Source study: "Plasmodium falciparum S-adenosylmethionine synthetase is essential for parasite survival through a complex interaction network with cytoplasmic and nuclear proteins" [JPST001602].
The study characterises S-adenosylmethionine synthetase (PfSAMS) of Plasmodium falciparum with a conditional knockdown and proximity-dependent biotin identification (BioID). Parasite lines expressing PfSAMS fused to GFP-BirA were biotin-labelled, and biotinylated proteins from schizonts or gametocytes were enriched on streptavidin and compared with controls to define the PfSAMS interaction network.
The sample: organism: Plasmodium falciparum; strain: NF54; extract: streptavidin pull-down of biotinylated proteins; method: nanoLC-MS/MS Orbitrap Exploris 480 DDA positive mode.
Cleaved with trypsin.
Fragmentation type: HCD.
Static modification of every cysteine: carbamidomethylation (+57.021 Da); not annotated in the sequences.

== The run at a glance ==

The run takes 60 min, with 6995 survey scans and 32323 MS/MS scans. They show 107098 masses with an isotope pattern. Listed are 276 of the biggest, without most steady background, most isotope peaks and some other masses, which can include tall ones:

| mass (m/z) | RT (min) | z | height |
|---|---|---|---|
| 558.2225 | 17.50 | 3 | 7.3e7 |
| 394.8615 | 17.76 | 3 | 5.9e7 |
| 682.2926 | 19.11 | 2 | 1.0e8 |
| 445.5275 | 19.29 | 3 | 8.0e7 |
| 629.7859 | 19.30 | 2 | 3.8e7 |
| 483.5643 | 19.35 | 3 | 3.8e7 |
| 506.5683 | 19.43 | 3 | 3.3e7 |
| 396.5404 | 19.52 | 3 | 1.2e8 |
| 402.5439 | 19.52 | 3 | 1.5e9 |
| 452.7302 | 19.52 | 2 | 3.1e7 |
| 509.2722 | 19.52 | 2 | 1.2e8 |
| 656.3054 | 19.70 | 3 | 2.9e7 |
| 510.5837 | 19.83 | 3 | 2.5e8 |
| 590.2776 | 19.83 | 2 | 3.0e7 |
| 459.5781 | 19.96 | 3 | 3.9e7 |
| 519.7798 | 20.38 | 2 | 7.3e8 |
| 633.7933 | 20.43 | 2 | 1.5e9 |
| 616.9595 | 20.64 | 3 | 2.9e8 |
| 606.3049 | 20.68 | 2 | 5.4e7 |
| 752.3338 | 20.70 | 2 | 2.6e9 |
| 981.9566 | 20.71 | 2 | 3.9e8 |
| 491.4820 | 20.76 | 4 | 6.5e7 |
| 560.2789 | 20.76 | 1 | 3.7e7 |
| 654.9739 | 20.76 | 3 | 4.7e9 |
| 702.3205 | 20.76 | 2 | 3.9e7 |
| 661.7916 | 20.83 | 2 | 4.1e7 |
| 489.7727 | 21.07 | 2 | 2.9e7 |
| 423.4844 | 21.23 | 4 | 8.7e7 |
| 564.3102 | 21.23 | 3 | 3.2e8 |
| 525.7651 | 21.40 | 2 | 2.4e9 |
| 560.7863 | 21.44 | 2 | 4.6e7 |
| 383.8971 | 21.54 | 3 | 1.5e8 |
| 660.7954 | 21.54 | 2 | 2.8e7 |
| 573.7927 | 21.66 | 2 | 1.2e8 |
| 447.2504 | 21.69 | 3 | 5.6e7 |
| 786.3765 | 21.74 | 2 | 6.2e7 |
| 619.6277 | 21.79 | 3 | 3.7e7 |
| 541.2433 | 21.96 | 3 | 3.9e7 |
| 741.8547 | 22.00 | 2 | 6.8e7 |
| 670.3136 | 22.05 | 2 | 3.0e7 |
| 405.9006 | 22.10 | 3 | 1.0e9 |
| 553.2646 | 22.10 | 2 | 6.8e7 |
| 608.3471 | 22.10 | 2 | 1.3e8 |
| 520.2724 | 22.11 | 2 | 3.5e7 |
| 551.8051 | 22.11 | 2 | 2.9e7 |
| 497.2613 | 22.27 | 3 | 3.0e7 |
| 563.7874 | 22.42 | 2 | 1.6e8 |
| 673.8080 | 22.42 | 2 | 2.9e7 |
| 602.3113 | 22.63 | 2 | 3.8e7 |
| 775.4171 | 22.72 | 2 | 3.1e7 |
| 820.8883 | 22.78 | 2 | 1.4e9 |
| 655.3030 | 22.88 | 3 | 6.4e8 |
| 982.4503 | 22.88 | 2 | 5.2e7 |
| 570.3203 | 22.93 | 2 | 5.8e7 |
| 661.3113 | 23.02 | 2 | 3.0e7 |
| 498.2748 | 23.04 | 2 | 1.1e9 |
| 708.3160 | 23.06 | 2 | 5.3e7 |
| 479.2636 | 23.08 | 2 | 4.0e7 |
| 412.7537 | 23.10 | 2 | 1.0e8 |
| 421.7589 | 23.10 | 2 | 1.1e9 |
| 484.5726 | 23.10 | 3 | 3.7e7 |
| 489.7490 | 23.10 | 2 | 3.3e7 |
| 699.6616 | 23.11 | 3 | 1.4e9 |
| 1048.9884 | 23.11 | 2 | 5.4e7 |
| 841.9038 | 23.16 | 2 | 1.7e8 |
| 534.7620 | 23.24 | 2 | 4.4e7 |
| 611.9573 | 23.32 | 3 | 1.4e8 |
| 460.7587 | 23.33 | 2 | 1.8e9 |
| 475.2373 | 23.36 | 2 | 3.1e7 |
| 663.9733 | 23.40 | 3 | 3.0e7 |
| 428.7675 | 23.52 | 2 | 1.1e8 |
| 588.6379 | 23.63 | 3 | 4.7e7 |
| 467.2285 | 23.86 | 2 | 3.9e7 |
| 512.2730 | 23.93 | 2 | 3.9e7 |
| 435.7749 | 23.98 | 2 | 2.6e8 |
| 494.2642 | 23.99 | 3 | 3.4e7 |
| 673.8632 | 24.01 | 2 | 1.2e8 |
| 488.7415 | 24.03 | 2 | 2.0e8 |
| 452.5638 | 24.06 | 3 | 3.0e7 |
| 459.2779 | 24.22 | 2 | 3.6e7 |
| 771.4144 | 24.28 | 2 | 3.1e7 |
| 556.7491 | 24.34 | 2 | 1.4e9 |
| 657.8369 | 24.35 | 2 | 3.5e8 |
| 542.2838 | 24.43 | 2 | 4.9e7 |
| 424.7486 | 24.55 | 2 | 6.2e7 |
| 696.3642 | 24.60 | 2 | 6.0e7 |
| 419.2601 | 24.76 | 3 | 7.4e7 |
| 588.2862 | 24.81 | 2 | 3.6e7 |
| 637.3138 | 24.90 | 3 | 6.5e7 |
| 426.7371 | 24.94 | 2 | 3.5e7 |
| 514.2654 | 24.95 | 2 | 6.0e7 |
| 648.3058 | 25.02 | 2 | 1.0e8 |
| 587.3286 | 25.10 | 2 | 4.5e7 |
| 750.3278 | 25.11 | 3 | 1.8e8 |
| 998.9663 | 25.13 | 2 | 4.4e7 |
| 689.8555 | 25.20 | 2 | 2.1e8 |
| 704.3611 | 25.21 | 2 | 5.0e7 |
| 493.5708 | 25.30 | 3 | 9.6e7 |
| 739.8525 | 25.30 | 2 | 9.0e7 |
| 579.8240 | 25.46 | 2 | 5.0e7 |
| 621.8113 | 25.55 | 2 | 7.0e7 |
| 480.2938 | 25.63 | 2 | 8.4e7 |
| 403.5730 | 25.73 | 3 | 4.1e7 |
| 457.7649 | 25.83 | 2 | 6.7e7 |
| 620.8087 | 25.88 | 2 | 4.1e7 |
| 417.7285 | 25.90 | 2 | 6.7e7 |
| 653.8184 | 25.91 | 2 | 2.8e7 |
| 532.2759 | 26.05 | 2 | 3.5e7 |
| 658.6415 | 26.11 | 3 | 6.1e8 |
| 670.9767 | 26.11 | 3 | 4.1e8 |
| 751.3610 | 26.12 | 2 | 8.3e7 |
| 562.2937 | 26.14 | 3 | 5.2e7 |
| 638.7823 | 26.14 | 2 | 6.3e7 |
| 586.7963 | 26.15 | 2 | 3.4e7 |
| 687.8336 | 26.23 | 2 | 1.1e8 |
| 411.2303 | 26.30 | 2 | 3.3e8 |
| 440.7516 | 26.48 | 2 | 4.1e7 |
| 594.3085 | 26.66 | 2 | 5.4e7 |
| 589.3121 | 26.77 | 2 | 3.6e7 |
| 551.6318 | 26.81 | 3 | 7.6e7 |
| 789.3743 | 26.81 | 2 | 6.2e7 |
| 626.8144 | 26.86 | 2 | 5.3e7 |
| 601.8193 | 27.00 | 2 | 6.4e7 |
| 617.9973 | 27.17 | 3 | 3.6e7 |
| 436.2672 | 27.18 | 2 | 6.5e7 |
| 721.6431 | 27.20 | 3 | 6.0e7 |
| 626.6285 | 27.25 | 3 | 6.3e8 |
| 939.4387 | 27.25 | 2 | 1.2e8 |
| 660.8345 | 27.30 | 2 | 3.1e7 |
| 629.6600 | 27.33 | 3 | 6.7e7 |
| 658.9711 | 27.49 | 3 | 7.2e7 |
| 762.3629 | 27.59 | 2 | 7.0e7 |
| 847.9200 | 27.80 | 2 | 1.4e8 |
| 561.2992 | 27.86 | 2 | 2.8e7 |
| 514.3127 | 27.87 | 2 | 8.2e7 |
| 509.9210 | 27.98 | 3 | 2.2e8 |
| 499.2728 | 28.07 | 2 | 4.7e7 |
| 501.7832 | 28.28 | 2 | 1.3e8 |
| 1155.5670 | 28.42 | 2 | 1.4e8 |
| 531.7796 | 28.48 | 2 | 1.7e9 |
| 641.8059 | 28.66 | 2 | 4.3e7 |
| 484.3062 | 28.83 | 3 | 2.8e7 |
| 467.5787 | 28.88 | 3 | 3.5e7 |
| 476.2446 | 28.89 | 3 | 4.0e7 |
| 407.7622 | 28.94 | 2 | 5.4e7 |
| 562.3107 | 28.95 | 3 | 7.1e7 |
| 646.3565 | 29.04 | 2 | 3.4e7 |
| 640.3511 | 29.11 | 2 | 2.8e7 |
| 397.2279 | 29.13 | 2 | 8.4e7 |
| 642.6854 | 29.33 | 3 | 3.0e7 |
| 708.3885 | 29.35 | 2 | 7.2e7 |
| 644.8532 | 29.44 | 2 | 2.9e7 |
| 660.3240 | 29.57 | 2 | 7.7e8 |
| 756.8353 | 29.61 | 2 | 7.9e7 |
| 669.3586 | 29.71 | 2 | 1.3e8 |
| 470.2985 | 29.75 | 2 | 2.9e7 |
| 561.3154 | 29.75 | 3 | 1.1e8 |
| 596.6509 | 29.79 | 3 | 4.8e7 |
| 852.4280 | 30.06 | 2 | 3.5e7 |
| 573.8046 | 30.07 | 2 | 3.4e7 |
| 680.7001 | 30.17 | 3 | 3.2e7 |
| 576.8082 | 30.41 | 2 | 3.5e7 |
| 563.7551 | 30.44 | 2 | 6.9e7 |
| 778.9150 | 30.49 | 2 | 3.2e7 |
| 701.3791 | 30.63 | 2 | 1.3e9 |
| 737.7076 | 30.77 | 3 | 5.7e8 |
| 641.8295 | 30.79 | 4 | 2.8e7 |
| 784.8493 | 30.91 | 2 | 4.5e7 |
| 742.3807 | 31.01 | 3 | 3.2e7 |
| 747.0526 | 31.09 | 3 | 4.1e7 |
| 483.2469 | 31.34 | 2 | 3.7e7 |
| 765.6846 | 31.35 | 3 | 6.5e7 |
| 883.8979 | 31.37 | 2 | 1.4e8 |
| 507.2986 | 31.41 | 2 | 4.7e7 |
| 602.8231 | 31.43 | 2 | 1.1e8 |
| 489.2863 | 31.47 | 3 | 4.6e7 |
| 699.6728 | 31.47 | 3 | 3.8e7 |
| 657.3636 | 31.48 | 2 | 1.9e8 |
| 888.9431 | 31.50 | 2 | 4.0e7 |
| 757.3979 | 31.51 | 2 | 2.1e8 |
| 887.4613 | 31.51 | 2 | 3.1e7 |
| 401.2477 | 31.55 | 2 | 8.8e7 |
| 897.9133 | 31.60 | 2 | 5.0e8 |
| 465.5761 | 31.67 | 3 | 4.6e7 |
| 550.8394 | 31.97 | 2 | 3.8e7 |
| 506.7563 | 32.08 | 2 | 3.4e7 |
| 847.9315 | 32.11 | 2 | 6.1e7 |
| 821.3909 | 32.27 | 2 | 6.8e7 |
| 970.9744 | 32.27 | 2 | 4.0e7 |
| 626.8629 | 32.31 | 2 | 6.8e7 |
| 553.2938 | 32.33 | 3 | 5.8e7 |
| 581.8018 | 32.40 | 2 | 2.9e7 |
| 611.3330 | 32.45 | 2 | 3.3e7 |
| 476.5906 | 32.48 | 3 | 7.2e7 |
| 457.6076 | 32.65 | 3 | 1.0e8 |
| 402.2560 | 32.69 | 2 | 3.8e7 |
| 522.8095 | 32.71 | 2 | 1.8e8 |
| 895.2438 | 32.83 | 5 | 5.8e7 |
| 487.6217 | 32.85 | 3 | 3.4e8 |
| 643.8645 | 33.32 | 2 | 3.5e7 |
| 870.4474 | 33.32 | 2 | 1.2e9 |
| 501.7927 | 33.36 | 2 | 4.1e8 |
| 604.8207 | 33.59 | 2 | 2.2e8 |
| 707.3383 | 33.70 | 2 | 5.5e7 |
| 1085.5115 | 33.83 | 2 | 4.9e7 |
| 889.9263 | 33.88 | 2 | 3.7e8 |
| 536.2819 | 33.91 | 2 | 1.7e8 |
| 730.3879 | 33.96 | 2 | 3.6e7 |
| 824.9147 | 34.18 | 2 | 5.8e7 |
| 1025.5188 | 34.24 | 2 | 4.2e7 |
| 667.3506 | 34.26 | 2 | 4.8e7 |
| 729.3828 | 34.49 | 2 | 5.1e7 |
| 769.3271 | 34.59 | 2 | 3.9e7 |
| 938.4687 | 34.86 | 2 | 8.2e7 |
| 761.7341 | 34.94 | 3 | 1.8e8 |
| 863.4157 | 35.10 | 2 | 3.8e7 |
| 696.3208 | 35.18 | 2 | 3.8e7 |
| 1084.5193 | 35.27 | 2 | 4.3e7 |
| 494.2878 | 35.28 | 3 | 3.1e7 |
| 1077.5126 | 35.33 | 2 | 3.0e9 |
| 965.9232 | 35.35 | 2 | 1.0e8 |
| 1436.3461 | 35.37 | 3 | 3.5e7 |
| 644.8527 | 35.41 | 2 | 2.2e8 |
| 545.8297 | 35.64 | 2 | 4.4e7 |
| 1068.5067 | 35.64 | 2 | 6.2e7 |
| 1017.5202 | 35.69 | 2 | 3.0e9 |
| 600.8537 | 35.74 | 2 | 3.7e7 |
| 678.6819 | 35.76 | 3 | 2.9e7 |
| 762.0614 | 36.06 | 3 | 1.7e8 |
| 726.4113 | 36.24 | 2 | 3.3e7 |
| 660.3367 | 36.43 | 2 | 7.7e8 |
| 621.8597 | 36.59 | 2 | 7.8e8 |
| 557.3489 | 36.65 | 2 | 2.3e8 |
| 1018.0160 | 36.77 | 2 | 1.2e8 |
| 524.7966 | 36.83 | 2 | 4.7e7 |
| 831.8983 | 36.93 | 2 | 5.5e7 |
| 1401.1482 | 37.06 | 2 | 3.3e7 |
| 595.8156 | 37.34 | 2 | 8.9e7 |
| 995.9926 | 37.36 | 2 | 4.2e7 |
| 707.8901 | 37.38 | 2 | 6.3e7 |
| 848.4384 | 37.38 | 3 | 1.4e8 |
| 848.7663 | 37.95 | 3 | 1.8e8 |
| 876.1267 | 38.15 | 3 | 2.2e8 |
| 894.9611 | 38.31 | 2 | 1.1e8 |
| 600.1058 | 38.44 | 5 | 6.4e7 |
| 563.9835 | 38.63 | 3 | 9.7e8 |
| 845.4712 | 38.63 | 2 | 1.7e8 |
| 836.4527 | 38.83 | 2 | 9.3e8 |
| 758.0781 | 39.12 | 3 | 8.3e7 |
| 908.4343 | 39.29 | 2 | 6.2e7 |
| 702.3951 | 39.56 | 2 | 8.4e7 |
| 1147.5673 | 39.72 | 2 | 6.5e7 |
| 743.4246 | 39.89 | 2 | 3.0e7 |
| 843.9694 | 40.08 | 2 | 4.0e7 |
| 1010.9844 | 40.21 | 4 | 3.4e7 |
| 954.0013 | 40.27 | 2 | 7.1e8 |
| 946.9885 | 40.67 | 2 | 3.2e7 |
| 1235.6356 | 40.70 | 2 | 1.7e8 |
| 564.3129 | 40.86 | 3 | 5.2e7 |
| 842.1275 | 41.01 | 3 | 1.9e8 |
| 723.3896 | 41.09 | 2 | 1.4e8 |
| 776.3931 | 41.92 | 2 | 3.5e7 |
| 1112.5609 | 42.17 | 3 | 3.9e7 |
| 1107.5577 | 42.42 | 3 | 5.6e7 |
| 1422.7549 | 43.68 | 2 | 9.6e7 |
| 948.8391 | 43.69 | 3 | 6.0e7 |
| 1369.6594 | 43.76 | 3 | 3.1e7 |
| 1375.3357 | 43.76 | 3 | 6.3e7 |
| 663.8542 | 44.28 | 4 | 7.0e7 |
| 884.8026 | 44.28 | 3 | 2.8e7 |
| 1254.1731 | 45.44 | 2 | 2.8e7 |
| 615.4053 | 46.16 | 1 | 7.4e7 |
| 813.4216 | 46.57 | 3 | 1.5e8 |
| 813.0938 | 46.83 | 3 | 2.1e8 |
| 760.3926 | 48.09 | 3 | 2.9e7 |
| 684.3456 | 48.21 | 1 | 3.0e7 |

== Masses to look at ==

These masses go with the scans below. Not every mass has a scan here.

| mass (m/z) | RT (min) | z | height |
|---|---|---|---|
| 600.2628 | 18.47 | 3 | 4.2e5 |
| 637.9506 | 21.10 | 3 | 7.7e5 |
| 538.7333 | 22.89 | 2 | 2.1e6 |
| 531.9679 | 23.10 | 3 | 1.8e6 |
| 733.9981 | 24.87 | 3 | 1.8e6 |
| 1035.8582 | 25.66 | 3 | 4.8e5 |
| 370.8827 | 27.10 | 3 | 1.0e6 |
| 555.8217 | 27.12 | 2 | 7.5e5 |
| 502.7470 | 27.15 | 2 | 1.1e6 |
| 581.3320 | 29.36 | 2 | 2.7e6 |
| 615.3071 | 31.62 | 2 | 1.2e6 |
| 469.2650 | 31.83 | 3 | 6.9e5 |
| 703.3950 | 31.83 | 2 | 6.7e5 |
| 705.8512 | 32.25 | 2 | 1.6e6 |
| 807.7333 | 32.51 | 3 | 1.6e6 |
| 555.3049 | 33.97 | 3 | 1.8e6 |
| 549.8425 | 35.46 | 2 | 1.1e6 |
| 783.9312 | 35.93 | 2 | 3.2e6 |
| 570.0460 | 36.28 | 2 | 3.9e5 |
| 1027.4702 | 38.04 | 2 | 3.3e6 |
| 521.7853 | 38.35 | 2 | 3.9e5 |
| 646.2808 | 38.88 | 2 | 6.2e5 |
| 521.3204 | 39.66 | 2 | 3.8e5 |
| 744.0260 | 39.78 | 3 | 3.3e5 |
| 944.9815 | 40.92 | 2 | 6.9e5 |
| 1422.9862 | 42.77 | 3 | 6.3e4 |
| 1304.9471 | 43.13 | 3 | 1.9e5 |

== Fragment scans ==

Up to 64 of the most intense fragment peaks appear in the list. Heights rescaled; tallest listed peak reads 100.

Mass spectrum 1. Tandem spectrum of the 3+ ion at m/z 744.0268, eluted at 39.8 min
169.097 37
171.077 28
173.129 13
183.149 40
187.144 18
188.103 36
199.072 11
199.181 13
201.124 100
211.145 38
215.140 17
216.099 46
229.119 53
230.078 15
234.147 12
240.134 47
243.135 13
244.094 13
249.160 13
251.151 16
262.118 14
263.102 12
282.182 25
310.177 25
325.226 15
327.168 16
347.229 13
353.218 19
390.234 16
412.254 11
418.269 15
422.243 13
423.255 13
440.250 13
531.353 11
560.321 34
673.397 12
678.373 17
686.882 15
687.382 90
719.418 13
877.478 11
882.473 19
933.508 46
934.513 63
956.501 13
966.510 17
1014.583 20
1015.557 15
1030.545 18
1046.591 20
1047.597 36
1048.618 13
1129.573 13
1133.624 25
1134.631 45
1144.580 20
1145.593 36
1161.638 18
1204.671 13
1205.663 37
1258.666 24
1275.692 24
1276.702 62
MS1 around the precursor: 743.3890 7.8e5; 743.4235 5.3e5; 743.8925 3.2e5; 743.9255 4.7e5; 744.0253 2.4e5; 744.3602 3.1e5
First choice: NTSEFDNFNFNNLIHIYK 0.90
Marked peaks: 188.10 a2; 199.07 b2-NH3; 216.10 b2; 310.18 y2; 423.26 y3; 560.32 y4; 673.40 y5; 1014.58 y8; 1161.64 y9; 1258.67 y10-NH3; 1275.69 y10
Probable co-eluting peptide: LPAASLGDMVLATVK (2+), giving 211.15 b2; 282.18 b3; 347.23 y3; 353.22 b4; 418.27 y4; 440.25 b5; 531.35 y5; 933.51 y9; 1046.59 y10; 1133.62 y11; 1204.67 y12

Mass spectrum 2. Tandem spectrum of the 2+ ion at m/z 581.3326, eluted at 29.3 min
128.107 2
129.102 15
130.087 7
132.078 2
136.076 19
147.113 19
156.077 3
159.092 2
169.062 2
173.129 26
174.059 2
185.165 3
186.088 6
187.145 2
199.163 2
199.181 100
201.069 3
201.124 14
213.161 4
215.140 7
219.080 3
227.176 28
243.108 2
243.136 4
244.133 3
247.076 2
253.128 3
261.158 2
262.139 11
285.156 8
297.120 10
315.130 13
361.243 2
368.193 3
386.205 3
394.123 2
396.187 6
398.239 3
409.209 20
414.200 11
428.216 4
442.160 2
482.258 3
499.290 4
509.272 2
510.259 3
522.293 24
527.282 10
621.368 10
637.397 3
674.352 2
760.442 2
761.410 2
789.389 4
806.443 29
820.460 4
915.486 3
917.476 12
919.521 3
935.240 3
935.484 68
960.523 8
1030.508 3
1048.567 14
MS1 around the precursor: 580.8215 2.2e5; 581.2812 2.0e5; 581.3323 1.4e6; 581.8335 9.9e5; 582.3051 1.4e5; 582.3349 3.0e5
First choice: IIEGQVLFDK 0.99
Marked peaks: 129.10 y1-H2O; 130.09 y1-NH3; 147.11 y1; 185.17 internal-VL-CO; 186.09 internal-GQ; 199.18 a2; 213.16 internal-VL; 215.14 internal-IE-CO; 227.18 b2; 243.14 internal-IE; 244.13 y2-H2O; 261.16 internal-LF; 262.14 y2; 285.16 internal-GQV; 297.12 internal-EGQ-H2O; 315.13 internal-EGQ; 398.24 internal-GQVL; 409.21 y3; 414.20 internal-EGQV; 428.22 internal-IEGQ; 522.29 y4; 806.44 y7; 917.48 y8-H2O; 935.48 y8; 1048.57 y9

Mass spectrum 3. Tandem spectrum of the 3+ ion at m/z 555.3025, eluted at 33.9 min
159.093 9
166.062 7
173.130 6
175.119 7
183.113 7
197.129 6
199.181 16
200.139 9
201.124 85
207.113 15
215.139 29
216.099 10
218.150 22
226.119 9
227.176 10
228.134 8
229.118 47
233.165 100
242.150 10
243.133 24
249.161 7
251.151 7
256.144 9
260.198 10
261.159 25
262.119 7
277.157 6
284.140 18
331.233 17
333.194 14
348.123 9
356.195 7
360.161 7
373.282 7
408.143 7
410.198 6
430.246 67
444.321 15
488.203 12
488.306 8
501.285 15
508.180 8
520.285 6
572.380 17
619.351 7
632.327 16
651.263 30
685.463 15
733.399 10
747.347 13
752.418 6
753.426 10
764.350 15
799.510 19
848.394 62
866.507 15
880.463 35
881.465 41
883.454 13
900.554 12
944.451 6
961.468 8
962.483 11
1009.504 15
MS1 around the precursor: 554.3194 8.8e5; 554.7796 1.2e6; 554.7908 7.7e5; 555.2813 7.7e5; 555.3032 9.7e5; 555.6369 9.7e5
First choice: DKEDYLTNLQILAK 0.99
Marked peaks: 200.14 y2-H2O; 201.12 y2-NH3; 218.15 y2; 226.12 b2-H2O; 331.23 y3; 356.20 internal-NLQ; 408.14 internal-EDY; 444.32 y4; 488.20 b4; 572.38 y5; 651.26 b5; 685.46 y6; 764.35 b6; 799.51 y7; 900.55 y8
Probable co-eluting peptide: VEFNMDLIK (2+), giving 229.12 b2; 260.20 y2; 373.28 y3; 488.31 y4; 619.35 y5; 733.40 y6; 880.46 y7; 1009.50 y8

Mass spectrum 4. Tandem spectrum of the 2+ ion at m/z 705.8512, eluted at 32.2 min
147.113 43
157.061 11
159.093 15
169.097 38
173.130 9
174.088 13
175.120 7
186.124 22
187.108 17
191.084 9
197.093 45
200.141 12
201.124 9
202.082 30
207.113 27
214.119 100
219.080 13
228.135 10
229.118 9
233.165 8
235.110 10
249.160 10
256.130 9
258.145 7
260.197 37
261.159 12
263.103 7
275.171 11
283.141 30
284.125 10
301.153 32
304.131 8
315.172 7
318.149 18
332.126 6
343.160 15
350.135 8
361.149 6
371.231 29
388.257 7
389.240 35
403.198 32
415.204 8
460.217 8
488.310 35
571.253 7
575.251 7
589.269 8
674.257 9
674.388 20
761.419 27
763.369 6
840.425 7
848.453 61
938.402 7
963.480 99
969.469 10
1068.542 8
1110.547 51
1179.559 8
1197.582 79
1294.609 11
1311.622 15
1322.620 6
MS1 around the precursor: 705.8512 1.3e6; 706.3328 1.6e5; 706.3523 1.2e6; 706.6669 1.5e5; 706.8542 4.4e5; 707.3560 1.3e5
First choice: VNSFDSSWVELK 0.99
Marked peaks: 147.11 y1; 159.09 immonium W; 174.09 internal-NS-CO; 186.12 a2; 197.09 b2-NH3; 201.12 internal-VE-CO; 202.08 internal-NS; 207.11 internal-SF-CO; 214.12 b2; 229.12 internal-VE; 235.11 internal-SF; 260.20 y2; 263.10 internal-FD; 283.14 b3-H2O; 284.13 b3-NH3; 301.15 b3; 332.13 internal-SFD-H2O; 350.14 internal-SFD; 361.15 internal-SSW; 371.23 y3-H2O; 389.24 y3; 460.22 internal-SSWV; 488.31 y4; 674.39 y5; 761.42 y6; 848.45 y7; 963.48 y8; 1110.55 y9; 1197.58 y10; 1294.61 y11-NH3; 1311.62 y11

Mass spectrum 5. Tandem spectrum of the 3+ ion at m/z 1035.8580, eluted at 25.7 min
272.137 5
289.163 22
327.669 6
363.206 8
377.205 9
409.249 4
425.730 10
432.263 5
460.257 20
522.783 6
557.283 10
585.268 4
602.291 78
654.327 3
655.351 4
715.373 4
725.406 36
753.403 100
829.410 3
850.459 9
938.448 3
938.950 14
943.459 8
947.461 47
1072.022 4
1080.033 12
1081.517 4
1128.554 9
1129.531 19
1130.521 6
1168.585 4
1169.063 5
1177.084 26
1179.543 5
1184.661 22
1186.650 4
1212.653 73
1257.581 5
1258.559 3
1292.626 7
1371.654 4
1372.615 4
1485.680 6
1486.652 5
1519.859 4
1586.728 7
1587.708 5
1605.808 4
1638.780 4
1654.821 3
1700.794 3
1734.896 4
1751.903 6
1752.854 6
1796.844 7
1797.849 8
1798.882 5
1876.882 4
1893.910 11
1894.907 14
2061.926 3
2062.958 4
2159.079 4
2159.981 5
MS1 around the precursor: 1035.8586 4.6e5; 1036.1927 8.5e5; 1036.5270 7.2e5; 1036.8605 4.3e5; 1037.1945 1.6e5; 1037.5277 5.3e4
First choice: RGTQNPVPPPPAPPLTNNQGENNIPTDNR 0.99
Marked peaks: 272.14 y2-NH3; 289.16 y2; 327.67 b6²⁺; 363.21 internal-PPPA; 377.21 b7²⁺; 409.25 internal-PPLT; 425.73 b8²⁺; 460.26 internal-PPPPA; 522.78 b10²⁺; 557.28 b5; 585.27 y5-NH3; 602.29 y5; 654.33 b6; 655.35 b13²⁺; 715.37 y6; 725.41 a7; 753.40 b7; 829.41 y7; 850.46 b8; 938.45 y17-H2O²⁺; 938.95 y17-NH3²⁺; 943.46 y8; 947.46 y17²⁺; 1080.03 y20²⁺; 1128.55 y21²⁺; 1129.53 y10; 1168.59 y22-NH3²⁺; 1177.08 y22²⁺; 1184.66 a12; 1212.65 b12; 1257.58 y11; 1292.63 b25-NH3²⁺; 1485.68 y13; 1519.86 b15; 1586.73 y14; 1734.90 b17; 1796.84 y16; 1797.85 y16 isotope; 1876.88 y17-NH3; 1893.91 y17; 1894.91 y17 isotope; 2159.08 y20

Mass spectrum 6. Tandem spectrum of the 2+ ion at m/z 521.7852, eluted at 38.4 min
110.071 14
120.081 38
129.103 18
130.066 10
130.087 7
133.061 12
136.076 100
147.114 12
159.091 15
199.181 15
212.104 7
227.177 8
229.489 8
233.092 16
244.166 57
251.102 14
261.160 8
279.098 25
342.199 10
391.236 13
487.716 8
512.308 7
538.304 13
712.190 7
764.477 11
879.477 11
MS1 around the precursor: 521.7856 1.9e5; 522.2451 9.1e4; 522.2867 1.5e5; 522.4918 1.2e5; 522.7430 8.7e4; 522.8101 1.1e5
First choice: YDLIFFPK 0.99
Marked peaks: 120.08 immonium F; 129.10 y1-H2O; 130.09 y1-NH3; 136.08 immonium Y; 147.11 y1; 199.18 internal-LI-CO; 227.18 internal-LI; 244.17 y2; 251.10 a2; 261.16 internal-IF; 279.10 b2; 391.24 y3; 538.30 y4; 764.48 y6

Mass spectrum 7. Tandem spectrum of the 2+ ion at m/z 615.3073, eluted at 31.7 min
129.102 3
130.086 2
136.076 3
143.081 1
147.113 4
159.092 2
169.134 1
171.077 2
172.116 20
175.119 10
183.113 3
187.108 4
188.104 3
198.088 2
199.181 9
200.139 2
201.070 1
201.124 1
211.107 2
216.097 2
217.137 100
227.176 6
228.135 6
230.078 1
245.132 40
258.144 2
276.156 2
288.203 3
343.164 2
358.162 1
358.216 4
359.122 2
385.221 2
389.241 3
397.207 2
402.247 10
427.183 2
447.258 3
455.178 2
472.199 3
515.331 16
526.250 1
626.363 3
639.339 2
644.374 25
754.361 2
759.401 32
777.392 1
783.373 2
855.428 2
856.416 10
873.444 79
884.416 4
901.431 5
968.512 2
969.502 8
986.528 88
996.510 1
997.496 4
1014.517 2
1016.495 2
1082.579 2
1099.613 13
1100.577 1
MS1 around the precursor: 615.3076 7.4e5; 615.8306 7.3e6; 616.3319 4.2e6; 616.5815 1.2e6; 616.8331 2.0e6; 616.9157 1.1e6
First choice: NTLFDLEYSK 0.90
Marked peaks: 129.10 y1-H2O; 130.09 y1-NH3; 136.08 immonium Y; 147.11 y1; 188.10 a2; 198.09 b2-H2O; 216.10 b2; 397.21 y3; 526.25 y4; 639.34 y5; 754.36 y6; 884.42 y7-NH3; 901.43 y7; 996.51 y8-H2O; 997.50 y8-NH3; 1014.52 y8
Probable co-eluting peptide: MLLNDEINLR (2+), giving 175.12 y1; 245.13 b2; 288.20 y2; 358.22 b3; 402.25 y3; 515.33 y4; 644.37 y5; 759.40 y6; 873.44 y7; 986.53 y8; 1099.61 y9

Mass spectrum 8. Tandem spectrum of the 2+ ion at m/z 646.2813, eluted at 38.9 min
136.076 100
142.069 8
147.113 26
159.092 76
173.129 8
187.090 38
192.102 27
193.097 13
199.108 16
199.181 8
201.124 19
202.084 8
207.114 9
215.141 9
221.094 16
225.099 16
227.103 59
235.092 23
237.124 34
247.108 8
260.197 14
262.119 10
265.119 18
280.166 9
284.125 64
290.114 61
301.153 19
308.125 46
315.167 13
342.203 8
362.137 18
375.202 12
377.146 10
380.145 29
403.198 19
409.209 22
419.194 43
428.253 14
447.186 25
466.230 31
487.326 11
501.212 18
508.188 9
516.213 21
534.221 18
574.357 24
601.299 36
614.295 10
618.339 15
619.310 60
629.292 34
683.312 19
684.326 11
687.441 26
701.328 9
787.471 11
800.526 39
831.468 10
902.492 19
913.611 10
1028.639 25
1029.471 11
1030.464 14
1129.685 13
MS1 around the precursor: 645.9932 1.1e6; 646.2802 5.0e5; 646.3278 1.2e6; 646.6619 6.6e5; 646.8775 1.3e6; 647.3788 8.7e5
First choice: MMDMNFLFDK 0.65
Marked peaks: 147.11 y1; 235.09 a2; 409.21 y3; 1029.47 y8
Probable co-eluting peptide: YTDILISNILK (2+), giving 260.20 y2; 265.12 b2; 380.15 b3; 487.33 y4; 574.36 y5; 687.44 y6; 800.53 y7; 913.61 y8; 1028.64 y9; 1129.69 y10

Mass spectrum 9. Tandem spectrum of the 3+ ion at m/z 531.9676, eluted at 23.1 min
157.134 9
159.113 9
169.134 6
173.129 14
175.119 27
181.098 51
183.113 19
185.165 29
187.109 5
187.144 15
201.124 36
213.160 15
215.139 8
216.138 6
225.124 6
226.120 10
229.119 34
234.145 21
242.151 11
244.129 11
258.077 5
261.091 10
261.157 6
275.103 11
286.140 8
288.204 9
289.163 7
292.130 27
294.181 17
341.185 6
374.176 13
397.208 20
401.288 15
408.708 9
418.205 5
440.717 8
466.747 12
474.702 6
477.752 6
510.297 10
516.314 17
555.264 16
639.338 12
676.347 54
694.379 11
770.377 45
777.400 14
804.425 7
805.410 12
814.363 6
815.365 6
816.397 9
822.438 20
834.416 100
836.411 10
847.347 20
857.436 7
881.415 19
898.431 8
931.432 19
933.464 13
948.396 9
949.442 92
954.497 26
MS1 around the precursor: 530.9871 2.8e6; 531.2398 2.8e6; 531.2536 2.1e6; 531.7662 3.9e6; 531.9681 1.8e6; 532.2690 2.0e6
First choice: IVLADKPPIQEENK 0.90
Marked peaks: 185.17 a2; 213.16 b2; 244.13 y2-NH3; 261.16 y2; 477.75 y8²⁺; 857.44 y7; 954.50 y8
Probable co-eluting peptide: LDGTCDIIR (2+), giving 175.12 y1; 229.12 b2; 286.14 b3; 288.20 y2; 401.29 y3; 516.31 y4; 676.35 y5; 777.40 y6; 834.42 y7; 949.44 y8

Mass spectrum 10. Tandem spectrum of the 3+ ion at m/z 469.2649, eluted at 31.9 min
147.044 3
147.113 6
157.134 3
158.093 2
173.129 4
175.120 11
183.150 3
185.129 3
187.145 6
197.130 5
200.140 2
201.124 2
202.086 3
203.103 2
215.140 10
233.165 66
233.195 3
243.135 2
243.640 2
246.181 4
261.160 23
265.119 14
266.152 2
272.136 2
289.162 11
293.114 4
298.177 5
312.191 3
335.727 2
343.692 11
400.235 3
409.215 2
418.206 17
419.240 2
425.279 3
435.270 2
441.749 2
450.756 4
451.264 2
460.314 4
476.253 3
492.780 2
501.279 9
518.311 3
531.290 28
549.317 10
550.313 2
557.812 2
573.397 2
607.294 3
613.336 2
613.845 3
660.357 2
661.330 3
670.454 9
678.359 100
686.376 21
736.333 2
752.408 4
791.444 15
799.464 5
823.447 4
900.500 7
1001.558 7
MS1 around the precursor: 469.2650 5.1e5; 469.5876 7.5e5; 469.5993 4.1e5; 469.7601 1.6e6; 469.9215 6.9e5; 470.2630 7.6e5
First choice: AKEFMEPLTLVK 0.90
Marked peaks: 147.11 y1; 200.14 b2; 246.18 y2; 335.73 y6²⁺; 460.31 y4; 476.25 b4; 573.40 y5; 607.29 b5; 670.45 y6; 736.33 b6
Probable co-eluting peptide: YEITTIHNLFR (3+), giving 175.12 y1; 293.11 b2; 435.27 y3; 549.32 y4; 686.38 y5; 799.46 y6; 900.50 y7; 1001.56 y8

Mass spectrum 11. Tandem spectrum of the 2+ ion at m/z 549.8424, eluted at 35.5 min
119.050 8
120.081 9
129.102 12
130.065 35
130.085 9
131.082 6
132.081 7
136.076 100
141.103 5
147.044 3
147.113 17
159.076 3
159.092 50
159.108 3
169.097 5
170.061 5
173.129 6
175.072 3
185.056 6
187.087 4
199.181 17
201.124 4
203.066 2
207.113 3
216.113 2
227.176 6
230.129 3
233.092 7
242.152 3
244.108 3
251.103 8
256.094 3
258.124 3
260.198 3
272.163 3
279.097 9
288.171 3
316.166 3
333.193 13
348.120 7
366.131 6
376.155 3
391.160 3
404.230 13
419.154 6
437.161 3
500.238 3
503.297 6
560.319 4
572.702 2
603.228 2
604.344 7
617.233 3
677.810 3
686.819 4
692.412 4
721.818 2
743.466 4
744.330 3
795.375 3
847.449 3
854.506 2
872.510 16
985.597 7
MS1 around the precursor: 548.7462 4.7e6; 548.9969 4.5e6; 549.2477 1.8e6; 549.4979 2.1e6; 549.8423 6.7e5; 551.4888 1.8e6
First choice: ILEELQLLK 0.99
Marked peaks: 129.10 y1-H2O; 130.09 y1-NH3; 147.11 y1; 199.18 a2; 227.18 b2; 260.20 y2; 743.47 y6; 854.51 y7-H2O; 872.51 y7; 985.60 y8

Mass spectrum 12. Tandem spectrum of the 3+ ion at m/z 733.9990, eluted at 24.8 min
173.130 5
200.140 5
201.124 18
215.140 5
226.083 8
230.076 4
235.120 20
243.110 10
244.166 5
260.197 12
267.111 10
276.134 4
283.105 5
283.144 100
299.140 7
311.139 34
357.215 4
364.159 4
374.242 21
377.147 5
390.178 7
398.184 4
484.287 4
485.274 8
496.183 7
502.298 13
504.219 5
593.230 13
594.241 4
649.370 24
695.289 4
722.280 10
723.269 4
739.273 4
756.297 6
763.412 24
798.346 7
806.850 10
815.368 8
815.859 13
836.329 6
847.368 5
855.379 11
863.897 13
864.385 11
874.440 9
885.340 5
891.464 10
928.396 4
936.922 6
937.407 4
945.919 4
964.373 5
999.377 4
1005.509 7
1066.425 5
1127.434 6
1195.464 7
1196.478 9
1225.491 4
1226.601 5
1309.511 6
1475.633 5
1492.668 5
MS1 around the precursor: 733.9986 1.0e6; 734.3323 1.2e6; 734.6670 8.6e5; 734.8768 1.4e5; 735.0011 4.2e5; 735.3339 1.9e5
First choice: FYYPHENDENQNFQNLK 0.99
Marked peaks: 230.08 internal-ND; 235.12 internal-PH; 243.11 internal-NQ; 260.20 y2; 267.11 internal-HE; 276.13 internal-FQ; 283.14 a2; 311.14 b2; 357.22 y3-NH3; 364.16 internal-PHE; 374.24 y3; 390.18 internal-QNF; 398.18 internal-YPH; 484.29 y4-H2O; 485.27 y4-NH3; 496.18 internal-HEND; 502.30 y4; 504.22 internal-NQNF; 593.23 internal-PHEND; 649.37 y5; 763.41 y6; 806.85 y13-NH3²⁺; 815.37 y13²⁺; 855.38 y14-NH3²⁺; 863.90 y14²⁺; 874.44 y7-NH3; 891.46 y7; 936.92 y15-NH3²⁺; 1005.51 y8; 1066.43 b8; 1195.46 b9; 1309.51 b10; 1475.63 y12-NH3; 1492.67 y12

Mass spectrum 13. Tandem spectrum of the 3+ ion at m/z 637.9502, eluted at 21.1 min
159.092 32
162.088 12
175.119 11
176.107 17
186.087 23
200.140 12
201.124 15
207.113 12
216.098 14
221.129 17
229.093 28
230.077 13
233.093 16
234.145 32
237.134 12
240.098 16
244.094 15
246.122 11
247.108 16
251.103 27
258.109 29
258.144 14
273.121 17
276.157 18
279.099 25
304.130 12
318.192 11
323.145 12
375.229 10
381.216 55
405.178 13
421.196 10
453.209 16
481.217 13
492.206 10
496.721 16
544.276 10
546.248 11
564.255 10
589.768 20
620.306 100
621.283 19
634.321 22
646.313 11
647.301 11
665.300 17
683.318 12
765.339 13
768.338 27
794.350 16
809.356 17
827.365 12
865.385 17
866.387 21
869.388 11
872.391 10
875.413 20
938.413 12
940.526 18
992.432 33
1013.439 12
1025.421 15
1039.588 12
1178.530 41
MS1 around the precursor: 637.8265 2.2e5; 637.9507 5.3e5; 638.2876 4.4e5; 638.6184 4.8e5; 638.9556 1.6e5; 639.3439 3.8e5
First choice: YDNNNLSVSHYDDVEK 0.99
Marked peaks: 251.10 a2; 258.14 y2-H2O; 276.16 y2; 279.10 b2; 375.23 y3; 453.21 y7²⁺; 496.72 y8²⁺; 546.25 y9²⁺; 589.77 y10²⁺; 646.31 y11²⁺; 768.34 y6; 866.39 y15-NH3²⁺; 992.43 y8; 1178.53 y10

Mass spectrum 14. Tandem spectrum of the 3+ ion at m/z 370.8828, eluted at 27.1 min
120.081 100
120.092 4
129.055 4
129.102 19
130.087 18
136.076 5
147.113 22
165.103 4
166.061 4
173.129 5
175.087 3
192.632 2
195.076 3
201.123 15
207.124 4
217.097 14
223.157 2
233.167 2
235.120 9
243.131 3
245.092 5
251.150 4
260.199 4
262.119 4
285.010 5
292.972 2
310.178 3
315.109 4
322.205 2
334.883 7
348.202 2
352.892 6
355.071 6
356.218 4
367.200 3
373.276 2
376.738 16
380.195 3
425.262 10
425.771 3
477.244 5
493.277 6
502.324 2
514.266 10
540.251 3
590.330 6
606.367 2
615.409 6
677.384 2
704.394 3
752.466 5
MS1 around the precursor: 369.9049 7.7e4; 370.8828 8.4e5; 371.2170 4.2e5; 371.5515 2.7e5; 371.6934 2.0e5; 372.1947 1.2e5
First choice: FNPHLEIIK 0.99
Marked peaks: 120.08 immonium F; 129.10 y1-H2O; 130.09 y1-NH3; 147.11 y1; 207.12 internal-PH-CO; 223.16 internal-HL-CO; 235.12 internal-PH; 245.09 b2-NH3; 251.15 internal-HL; 260.20 y2; 262.12 b2; 348.20 internal-PHL; 356.22 internal-LEI; 376.74 y6²⁺; 380.20 internal-HLE; 425.26 y7²⁺; 477.24 internal-PHLE; 493.28 internal-HLEI; 502.32 y4; 590.33 internal-PHLEI; 615.41 y5; 752.47 y6

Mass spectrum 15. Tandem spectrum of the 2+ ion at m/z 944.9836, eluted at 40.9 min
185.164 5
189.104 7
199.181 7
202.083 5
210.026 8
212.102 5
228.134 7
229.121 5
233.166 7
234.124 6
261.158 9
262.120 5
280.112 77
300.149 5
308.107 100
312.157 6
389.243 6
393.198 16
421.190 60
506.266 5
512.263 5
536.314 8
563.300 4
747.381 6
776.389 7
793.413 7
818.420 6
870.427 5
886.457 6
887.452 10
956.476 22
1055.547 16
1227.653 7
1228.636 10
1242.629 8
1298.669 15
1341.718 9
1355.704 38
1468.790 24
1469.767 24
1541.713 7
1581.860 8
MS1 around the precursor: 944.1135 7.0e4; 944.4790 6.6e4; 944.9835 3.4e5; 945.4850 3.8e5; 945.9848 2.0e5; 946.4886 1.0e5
First choice: CFIIGGSVVYQEFLEK 0.50; CFILGGSVVYQEFLEK 0.50
The sequence fits with Ile and with Leu.
Marked peaks, taking the likeliest candidate: 202.08 internal-GGS; 228.13 internal-IGG; 280.11 a2; 308.11 b2; 389.24 y3; 393.20 a3; 421.19 b3; 536.31 y4; 776.39 y6-NH3; 793.41 y6; 956.48 y7; 1055.55 y8; 1298.67 y11; 1355.70 y12; 1468.79 y13; 1581.86 y14

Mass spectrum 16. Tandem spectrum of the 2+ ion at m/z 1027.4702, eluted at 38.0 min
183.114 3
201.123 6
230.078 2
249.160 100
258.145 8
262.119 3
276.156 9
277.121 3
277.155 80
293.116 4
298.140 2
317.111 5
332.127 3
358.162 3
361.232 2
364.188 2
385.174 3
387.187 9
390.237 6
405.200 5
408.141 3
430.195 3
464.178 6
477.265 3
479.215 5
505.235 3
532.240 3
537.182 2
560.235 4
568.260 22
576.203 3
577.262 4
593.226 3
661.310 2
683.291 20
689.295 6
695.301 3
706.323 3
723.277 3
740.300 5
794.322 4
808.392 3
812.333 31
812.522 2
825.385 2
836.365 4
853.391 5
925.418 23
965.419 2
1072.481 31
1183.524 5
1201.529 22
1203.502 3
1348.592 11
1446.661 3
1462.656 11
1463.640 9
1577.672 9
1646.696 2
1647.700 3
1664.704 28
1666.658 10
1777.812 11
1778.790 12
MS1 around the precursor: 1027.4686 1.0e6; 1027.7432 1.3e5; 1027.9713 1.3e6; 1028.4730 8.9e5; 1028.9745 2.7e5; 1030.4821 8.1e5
First choice: IYLSDNFEFIEDYEEK 0.99
Marked peaks: 183.11 internal-LS-H2O; 201.12 internal-LS; 230.08 internal-DN; 249.16 a2; 258.15 y2-H2O; 262.12 internal-NF; 276.16 y2; 277.12 internal-FE; 277.16 b2; 293.12 internal-YE; 317.11 internal-SDN; 358.16 internal-IED; 364.19 internal-YLS; 387.19 y3-H2O; 390.24 b3; 405.20 y3; 408.14 internal-EDY; 430.20 internal-LSDN; 464.18 internal-SDNF; 477.27 b4; 479.22 internal-YLSD; 537.18 internal-EDYE; 568.26 y4; 683.29 y5; 794.32 y6-H2O; 812.33 y6; 925.42 y7; 965.42 b8-NH3; 1072.48 y8; 1183.52 y9-H2O; 1201.53 y9; 1348.59 y10; 1462.66 y11; 1577.67 y12; 1646.70 y13-H2O; 1647.70 y13-NH3; 1664.70 y13; 1777.81 y14; 1778.79 b14

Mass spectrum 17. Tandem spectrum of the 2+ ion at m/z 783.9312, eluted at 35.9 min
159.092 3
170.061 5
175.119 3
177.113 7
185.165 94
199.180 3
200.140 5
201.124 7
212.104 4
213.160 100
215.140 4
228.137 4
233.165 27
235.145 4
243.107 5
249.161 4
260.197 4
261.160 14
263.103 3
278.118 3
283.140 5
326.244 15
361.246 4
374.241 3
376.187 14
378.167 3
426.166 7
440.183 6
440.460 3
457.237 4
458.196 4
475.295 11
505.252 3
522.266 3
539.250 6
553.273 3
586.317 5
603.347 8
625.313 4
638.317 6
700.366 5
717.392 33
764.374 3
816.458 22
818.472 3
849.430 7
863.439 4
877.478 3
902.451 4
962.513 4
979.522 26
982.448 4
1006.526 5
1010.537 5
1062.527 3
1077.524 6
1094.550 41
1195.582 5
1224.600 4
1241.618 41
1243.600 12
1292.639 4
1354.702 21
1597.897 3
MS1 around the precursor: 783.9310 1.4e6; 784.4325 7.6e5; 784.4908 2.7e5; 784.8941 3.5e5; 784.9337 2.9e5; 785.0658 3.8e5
First choice: LVIFDYVNQNTIK 0.99
Marked peaks: 185.17 a2; 213.16 b2; 215.14 internal-TI; 233.17 internal-IF-CO; 243.11 internal-NQ; 260.20 y2; 261.16 internal-IF; 263.10 internal-FD; 326.24 b3; 361.25 y3; 376.19 internal-IFD; 378.17 internal-DYV; 426.17 internal-FDY; 539.25 internal-IFDY; 586.32 y5-NH3; 603.35 y5; 700.37 y6-NH3; 717.39 y6; 816.46 y7; 979.52 y8; 1077.52 y9-NH3; 1094.55 y9; 1224.60 y10-NH3; 1241.62 y10; 1354.70 y11
Probable co-eluting peptide: YIPNAFVDFAANAR (2+), giving 175.12 y1; 764.37 y7; 863.44 y8; 1195.58 y11; 1292.64 y12

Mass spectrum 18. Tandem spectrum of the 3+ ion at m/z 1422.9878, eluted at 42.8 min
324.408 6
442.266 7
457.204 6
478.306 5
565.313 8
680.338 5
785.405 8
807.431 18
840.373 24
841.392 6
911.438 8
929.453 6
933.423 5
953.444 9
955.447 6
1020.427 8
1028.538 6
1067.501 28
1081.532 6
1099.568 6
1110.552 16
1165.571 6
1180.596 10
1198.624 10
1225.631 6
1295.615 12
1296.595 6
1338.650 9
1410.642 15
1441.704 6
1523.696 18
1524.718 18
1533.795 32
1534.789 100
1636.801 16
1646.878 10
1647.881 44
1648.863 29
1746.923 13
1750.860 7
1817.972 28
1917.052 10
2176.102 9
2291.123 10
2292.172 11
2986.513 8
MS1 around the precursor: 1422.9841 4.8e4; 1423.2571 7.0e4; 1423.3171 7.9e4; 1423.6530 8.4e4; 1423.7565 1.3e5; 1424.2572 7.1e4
First choice: NVNEFSNQSGSAEDYTVFNNNGEILLDDINICDYNLR 0.90
Marked peaks: 457.20 b4; 565.31 y4; 680.34 y5; 840.37 y6; 933.42 b8; 953.44 y7; 1020.43 b9; 1067.50 y8; 1180.60 y9; 1295.62 y10; 1410.64 y11; 1523.70 y12; 1636.80 y13

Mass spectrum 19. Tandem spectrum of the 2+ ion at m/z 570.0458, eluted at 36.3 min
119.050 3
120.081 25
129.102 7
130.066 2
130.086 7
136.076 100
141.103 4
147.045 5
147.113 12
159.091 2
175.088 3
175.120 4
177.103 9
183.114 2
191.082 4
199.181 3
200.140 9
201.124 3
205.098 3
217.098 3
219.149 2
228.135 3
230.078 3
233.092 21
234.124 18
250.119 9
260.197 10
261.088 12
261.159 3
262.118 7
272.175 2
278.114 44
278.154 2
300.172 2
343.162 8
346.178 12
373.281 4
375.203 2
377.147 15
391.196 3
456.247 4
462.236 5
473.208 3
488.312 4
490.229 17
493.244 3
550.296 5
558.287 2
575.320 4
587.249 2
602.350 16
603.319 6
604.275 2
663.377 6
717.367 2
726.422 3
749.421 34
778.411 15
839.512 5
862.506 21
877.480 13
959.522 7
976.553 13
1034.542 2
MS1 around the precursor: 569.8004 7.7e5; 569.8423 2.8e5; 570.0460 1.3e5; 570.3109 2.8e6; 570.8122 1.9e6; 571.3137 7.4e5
First choice: unassigned

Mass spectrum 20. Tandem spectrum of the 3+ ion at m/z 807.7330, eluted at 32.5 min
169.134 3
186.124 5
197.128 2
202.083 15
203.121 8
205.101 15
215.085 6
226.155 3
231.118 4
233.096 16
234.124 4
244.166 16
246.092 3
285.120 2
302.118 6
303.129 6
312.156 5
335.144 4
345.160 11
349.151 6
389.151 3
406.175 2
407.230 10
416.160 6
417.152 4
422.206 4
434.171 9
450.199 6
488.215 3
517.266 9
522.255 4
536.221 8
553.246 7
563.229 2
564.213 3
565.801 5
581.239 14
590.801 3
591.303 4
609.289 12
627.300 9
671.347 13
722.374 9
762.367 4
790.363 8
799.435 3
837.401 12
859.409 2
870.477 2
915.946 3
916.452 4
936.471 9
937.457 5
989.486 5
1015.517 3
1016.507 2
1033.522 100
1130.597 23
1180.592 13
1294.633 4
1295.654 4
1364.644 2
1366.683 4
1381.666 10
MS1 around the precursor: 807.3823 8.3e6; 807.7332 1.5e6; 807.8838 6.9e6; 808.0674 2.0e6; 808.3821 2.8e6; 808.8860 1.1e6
First choice: VMNVFLEDDEVPYAKPGENVR 0.99
Marked peaks: 203.12 a2; 231.12 b2; 345.16 b3; 517.27 y4; 565.80 y10²⁺; 591.30 b5; 671.35 y6; 799.44 y7; 859.41 y15²⁺; 870.48 y8; 915.95 y16²⁺; 916.45 y16²⁺ isotope; 989.49 y17²⁺; 1015.52 y9-H2O; 1016.51 y9-NH3; 1033.52 y9; 1130.60 y10

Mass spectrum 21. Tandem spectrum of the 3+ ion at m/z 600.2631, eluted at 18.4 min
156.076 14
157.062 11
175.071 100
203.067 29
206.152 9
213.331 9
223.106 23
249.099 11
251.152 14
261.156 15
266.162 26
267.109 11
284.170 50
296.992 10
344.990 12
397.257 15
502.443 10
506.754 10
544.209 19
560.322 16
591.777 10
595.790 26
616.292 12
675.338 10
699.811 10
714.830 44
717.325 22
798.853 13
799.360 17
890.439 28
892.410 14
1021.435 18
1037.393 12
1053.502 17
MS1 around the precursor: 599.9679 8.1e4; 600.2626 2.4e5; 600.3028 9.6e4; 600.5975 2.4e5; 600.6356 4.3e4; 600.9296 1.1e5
First choice: DSYNEHYTNDYIHK 0.99
Marked peaks: 175.07 a2; 203.07 b2; 249.10 internal-EH-H2O; 251.15 internal-IH; 266.16 y2-H2O; 267.11 internal-EH; 284.17 y2; 397.26 y3; 560.32 y4; 595.79 y9²⁺; 675.34 y5; 717.33 y11²⁺; 798.85 y12²⁺; 799.36 y12²⁺ isotope; 890.44 y7; 1053.50 y8

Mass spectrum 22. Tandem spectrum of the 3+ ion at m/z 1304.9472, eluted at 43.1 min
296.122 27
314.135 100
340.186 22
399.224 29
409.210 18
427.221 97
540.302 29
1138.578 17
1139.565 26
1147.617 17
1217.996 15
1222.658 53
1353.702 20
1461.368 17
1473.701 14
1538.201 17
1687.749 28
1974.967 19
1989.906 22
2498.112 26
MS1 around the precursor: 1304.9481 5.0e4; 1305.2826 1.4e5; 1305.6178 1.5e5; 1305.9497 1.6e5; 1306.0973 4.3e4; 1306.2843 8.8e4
First choice: SPELIGAGDQGIMFGYATDETENYMPLTHHYATLLG 0.60
Marked peaks: 296.12 b3-H2O; 314.14 b3; 340.19 internal-PEL; 399.22 a4; 409.21 b4-H2O; 427.22 b4; 540.30 b5; 1138.58 b12; 1222.66 y11; 1353.70 y12; 1473.70 b15; 1989.91 y17

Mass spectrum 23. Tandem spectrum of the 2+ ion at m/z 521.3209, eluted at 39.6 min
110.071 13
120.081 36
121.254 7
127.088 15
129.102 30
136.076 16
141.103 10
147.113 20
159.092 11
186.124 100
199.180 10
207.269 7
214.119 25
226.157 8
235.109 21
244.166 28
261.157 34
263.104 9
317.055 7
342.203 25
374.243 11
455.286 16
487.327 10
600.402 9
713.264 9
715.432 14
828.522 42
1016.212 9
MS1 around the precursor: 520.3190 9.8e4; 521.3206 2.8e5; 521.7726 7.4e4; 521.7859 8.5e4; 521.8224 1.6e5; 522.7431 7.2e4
First choice: NVLDLLLNK 0.99
Marked peaks: 129.10 y1-H2O; 147.11 y1; 186.12 a2; 214.12 b2; 244.17 y4²⁺; 261.16 y2; 342.20 internal-LDL; 374.24 y3; 455.29 y8-H2O²⁺; 487.33 y4; 600.40 y5; 715.43 y6; 828.52 y7

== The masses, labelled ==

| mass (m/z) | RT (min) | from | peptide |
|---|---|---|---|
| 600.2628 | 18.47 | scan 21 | DSYNEHYTNDYIHK |
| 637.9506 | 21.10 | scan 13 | YDNNNLSVSHYDDVEK |
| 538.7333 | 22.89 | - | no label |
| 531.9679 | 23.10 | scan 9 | IVLADKPPIQEENK |
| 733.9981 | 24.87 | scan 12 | FYYPHENDENQNFQNLK |
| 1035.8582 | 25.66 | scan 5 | RGTQNPVPPPPAPPLTNNQGENNIPTDNR |
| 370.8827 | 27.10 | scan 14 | FNPHLEIIK |
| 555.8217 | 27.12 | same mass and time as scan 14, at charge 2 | FNPHLEIIK |
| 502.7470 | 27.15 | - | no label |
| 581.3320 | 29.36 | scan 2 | IIEGQVLFDK |
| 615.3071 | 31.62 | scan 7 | NTLFDLEYSK |
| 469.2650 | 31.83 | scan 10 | AKEFMEPLTLVK |
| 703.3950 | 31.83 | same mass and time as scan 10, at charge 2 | AKEFMEPLTLVK |
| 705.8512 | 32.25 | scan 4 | VNSFDSSWVELK |
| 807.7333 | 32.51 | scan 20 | VMNVFLEDDEVPYAKPGENVR |
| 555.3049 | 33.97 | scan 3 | DKEDYLTNLQILAK |
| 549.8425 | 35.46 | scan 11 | ILEELQLLK |
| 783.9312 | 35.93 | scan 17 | LVIFDYVNQNTIK |
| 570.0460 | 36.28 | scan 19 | no label |
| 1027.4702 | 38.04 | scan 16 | IYLSDNFEFIEDYEEK |
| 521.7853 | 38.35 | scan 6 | YDLIFFPK |
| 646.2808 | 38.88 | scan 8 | MMDMNFLFDK (uncertain) |
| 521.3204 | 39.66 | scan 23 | NVLDLLLNK |
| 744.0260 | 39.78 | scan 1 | NTSEFDNFNFNNLIHIYK |
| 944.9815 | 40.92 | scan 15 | CFIIGGSVVYQEFLEK (I or L uncertain) |
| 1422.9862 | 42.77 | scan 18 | NVNEFSNQSGSAEDYTVFNNNGEILLDDINICDYNLR |
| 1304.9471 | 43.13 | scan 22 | SPELIGAGDQGIMFGYATDETENYMPLTHHYATLLG (uncertain) |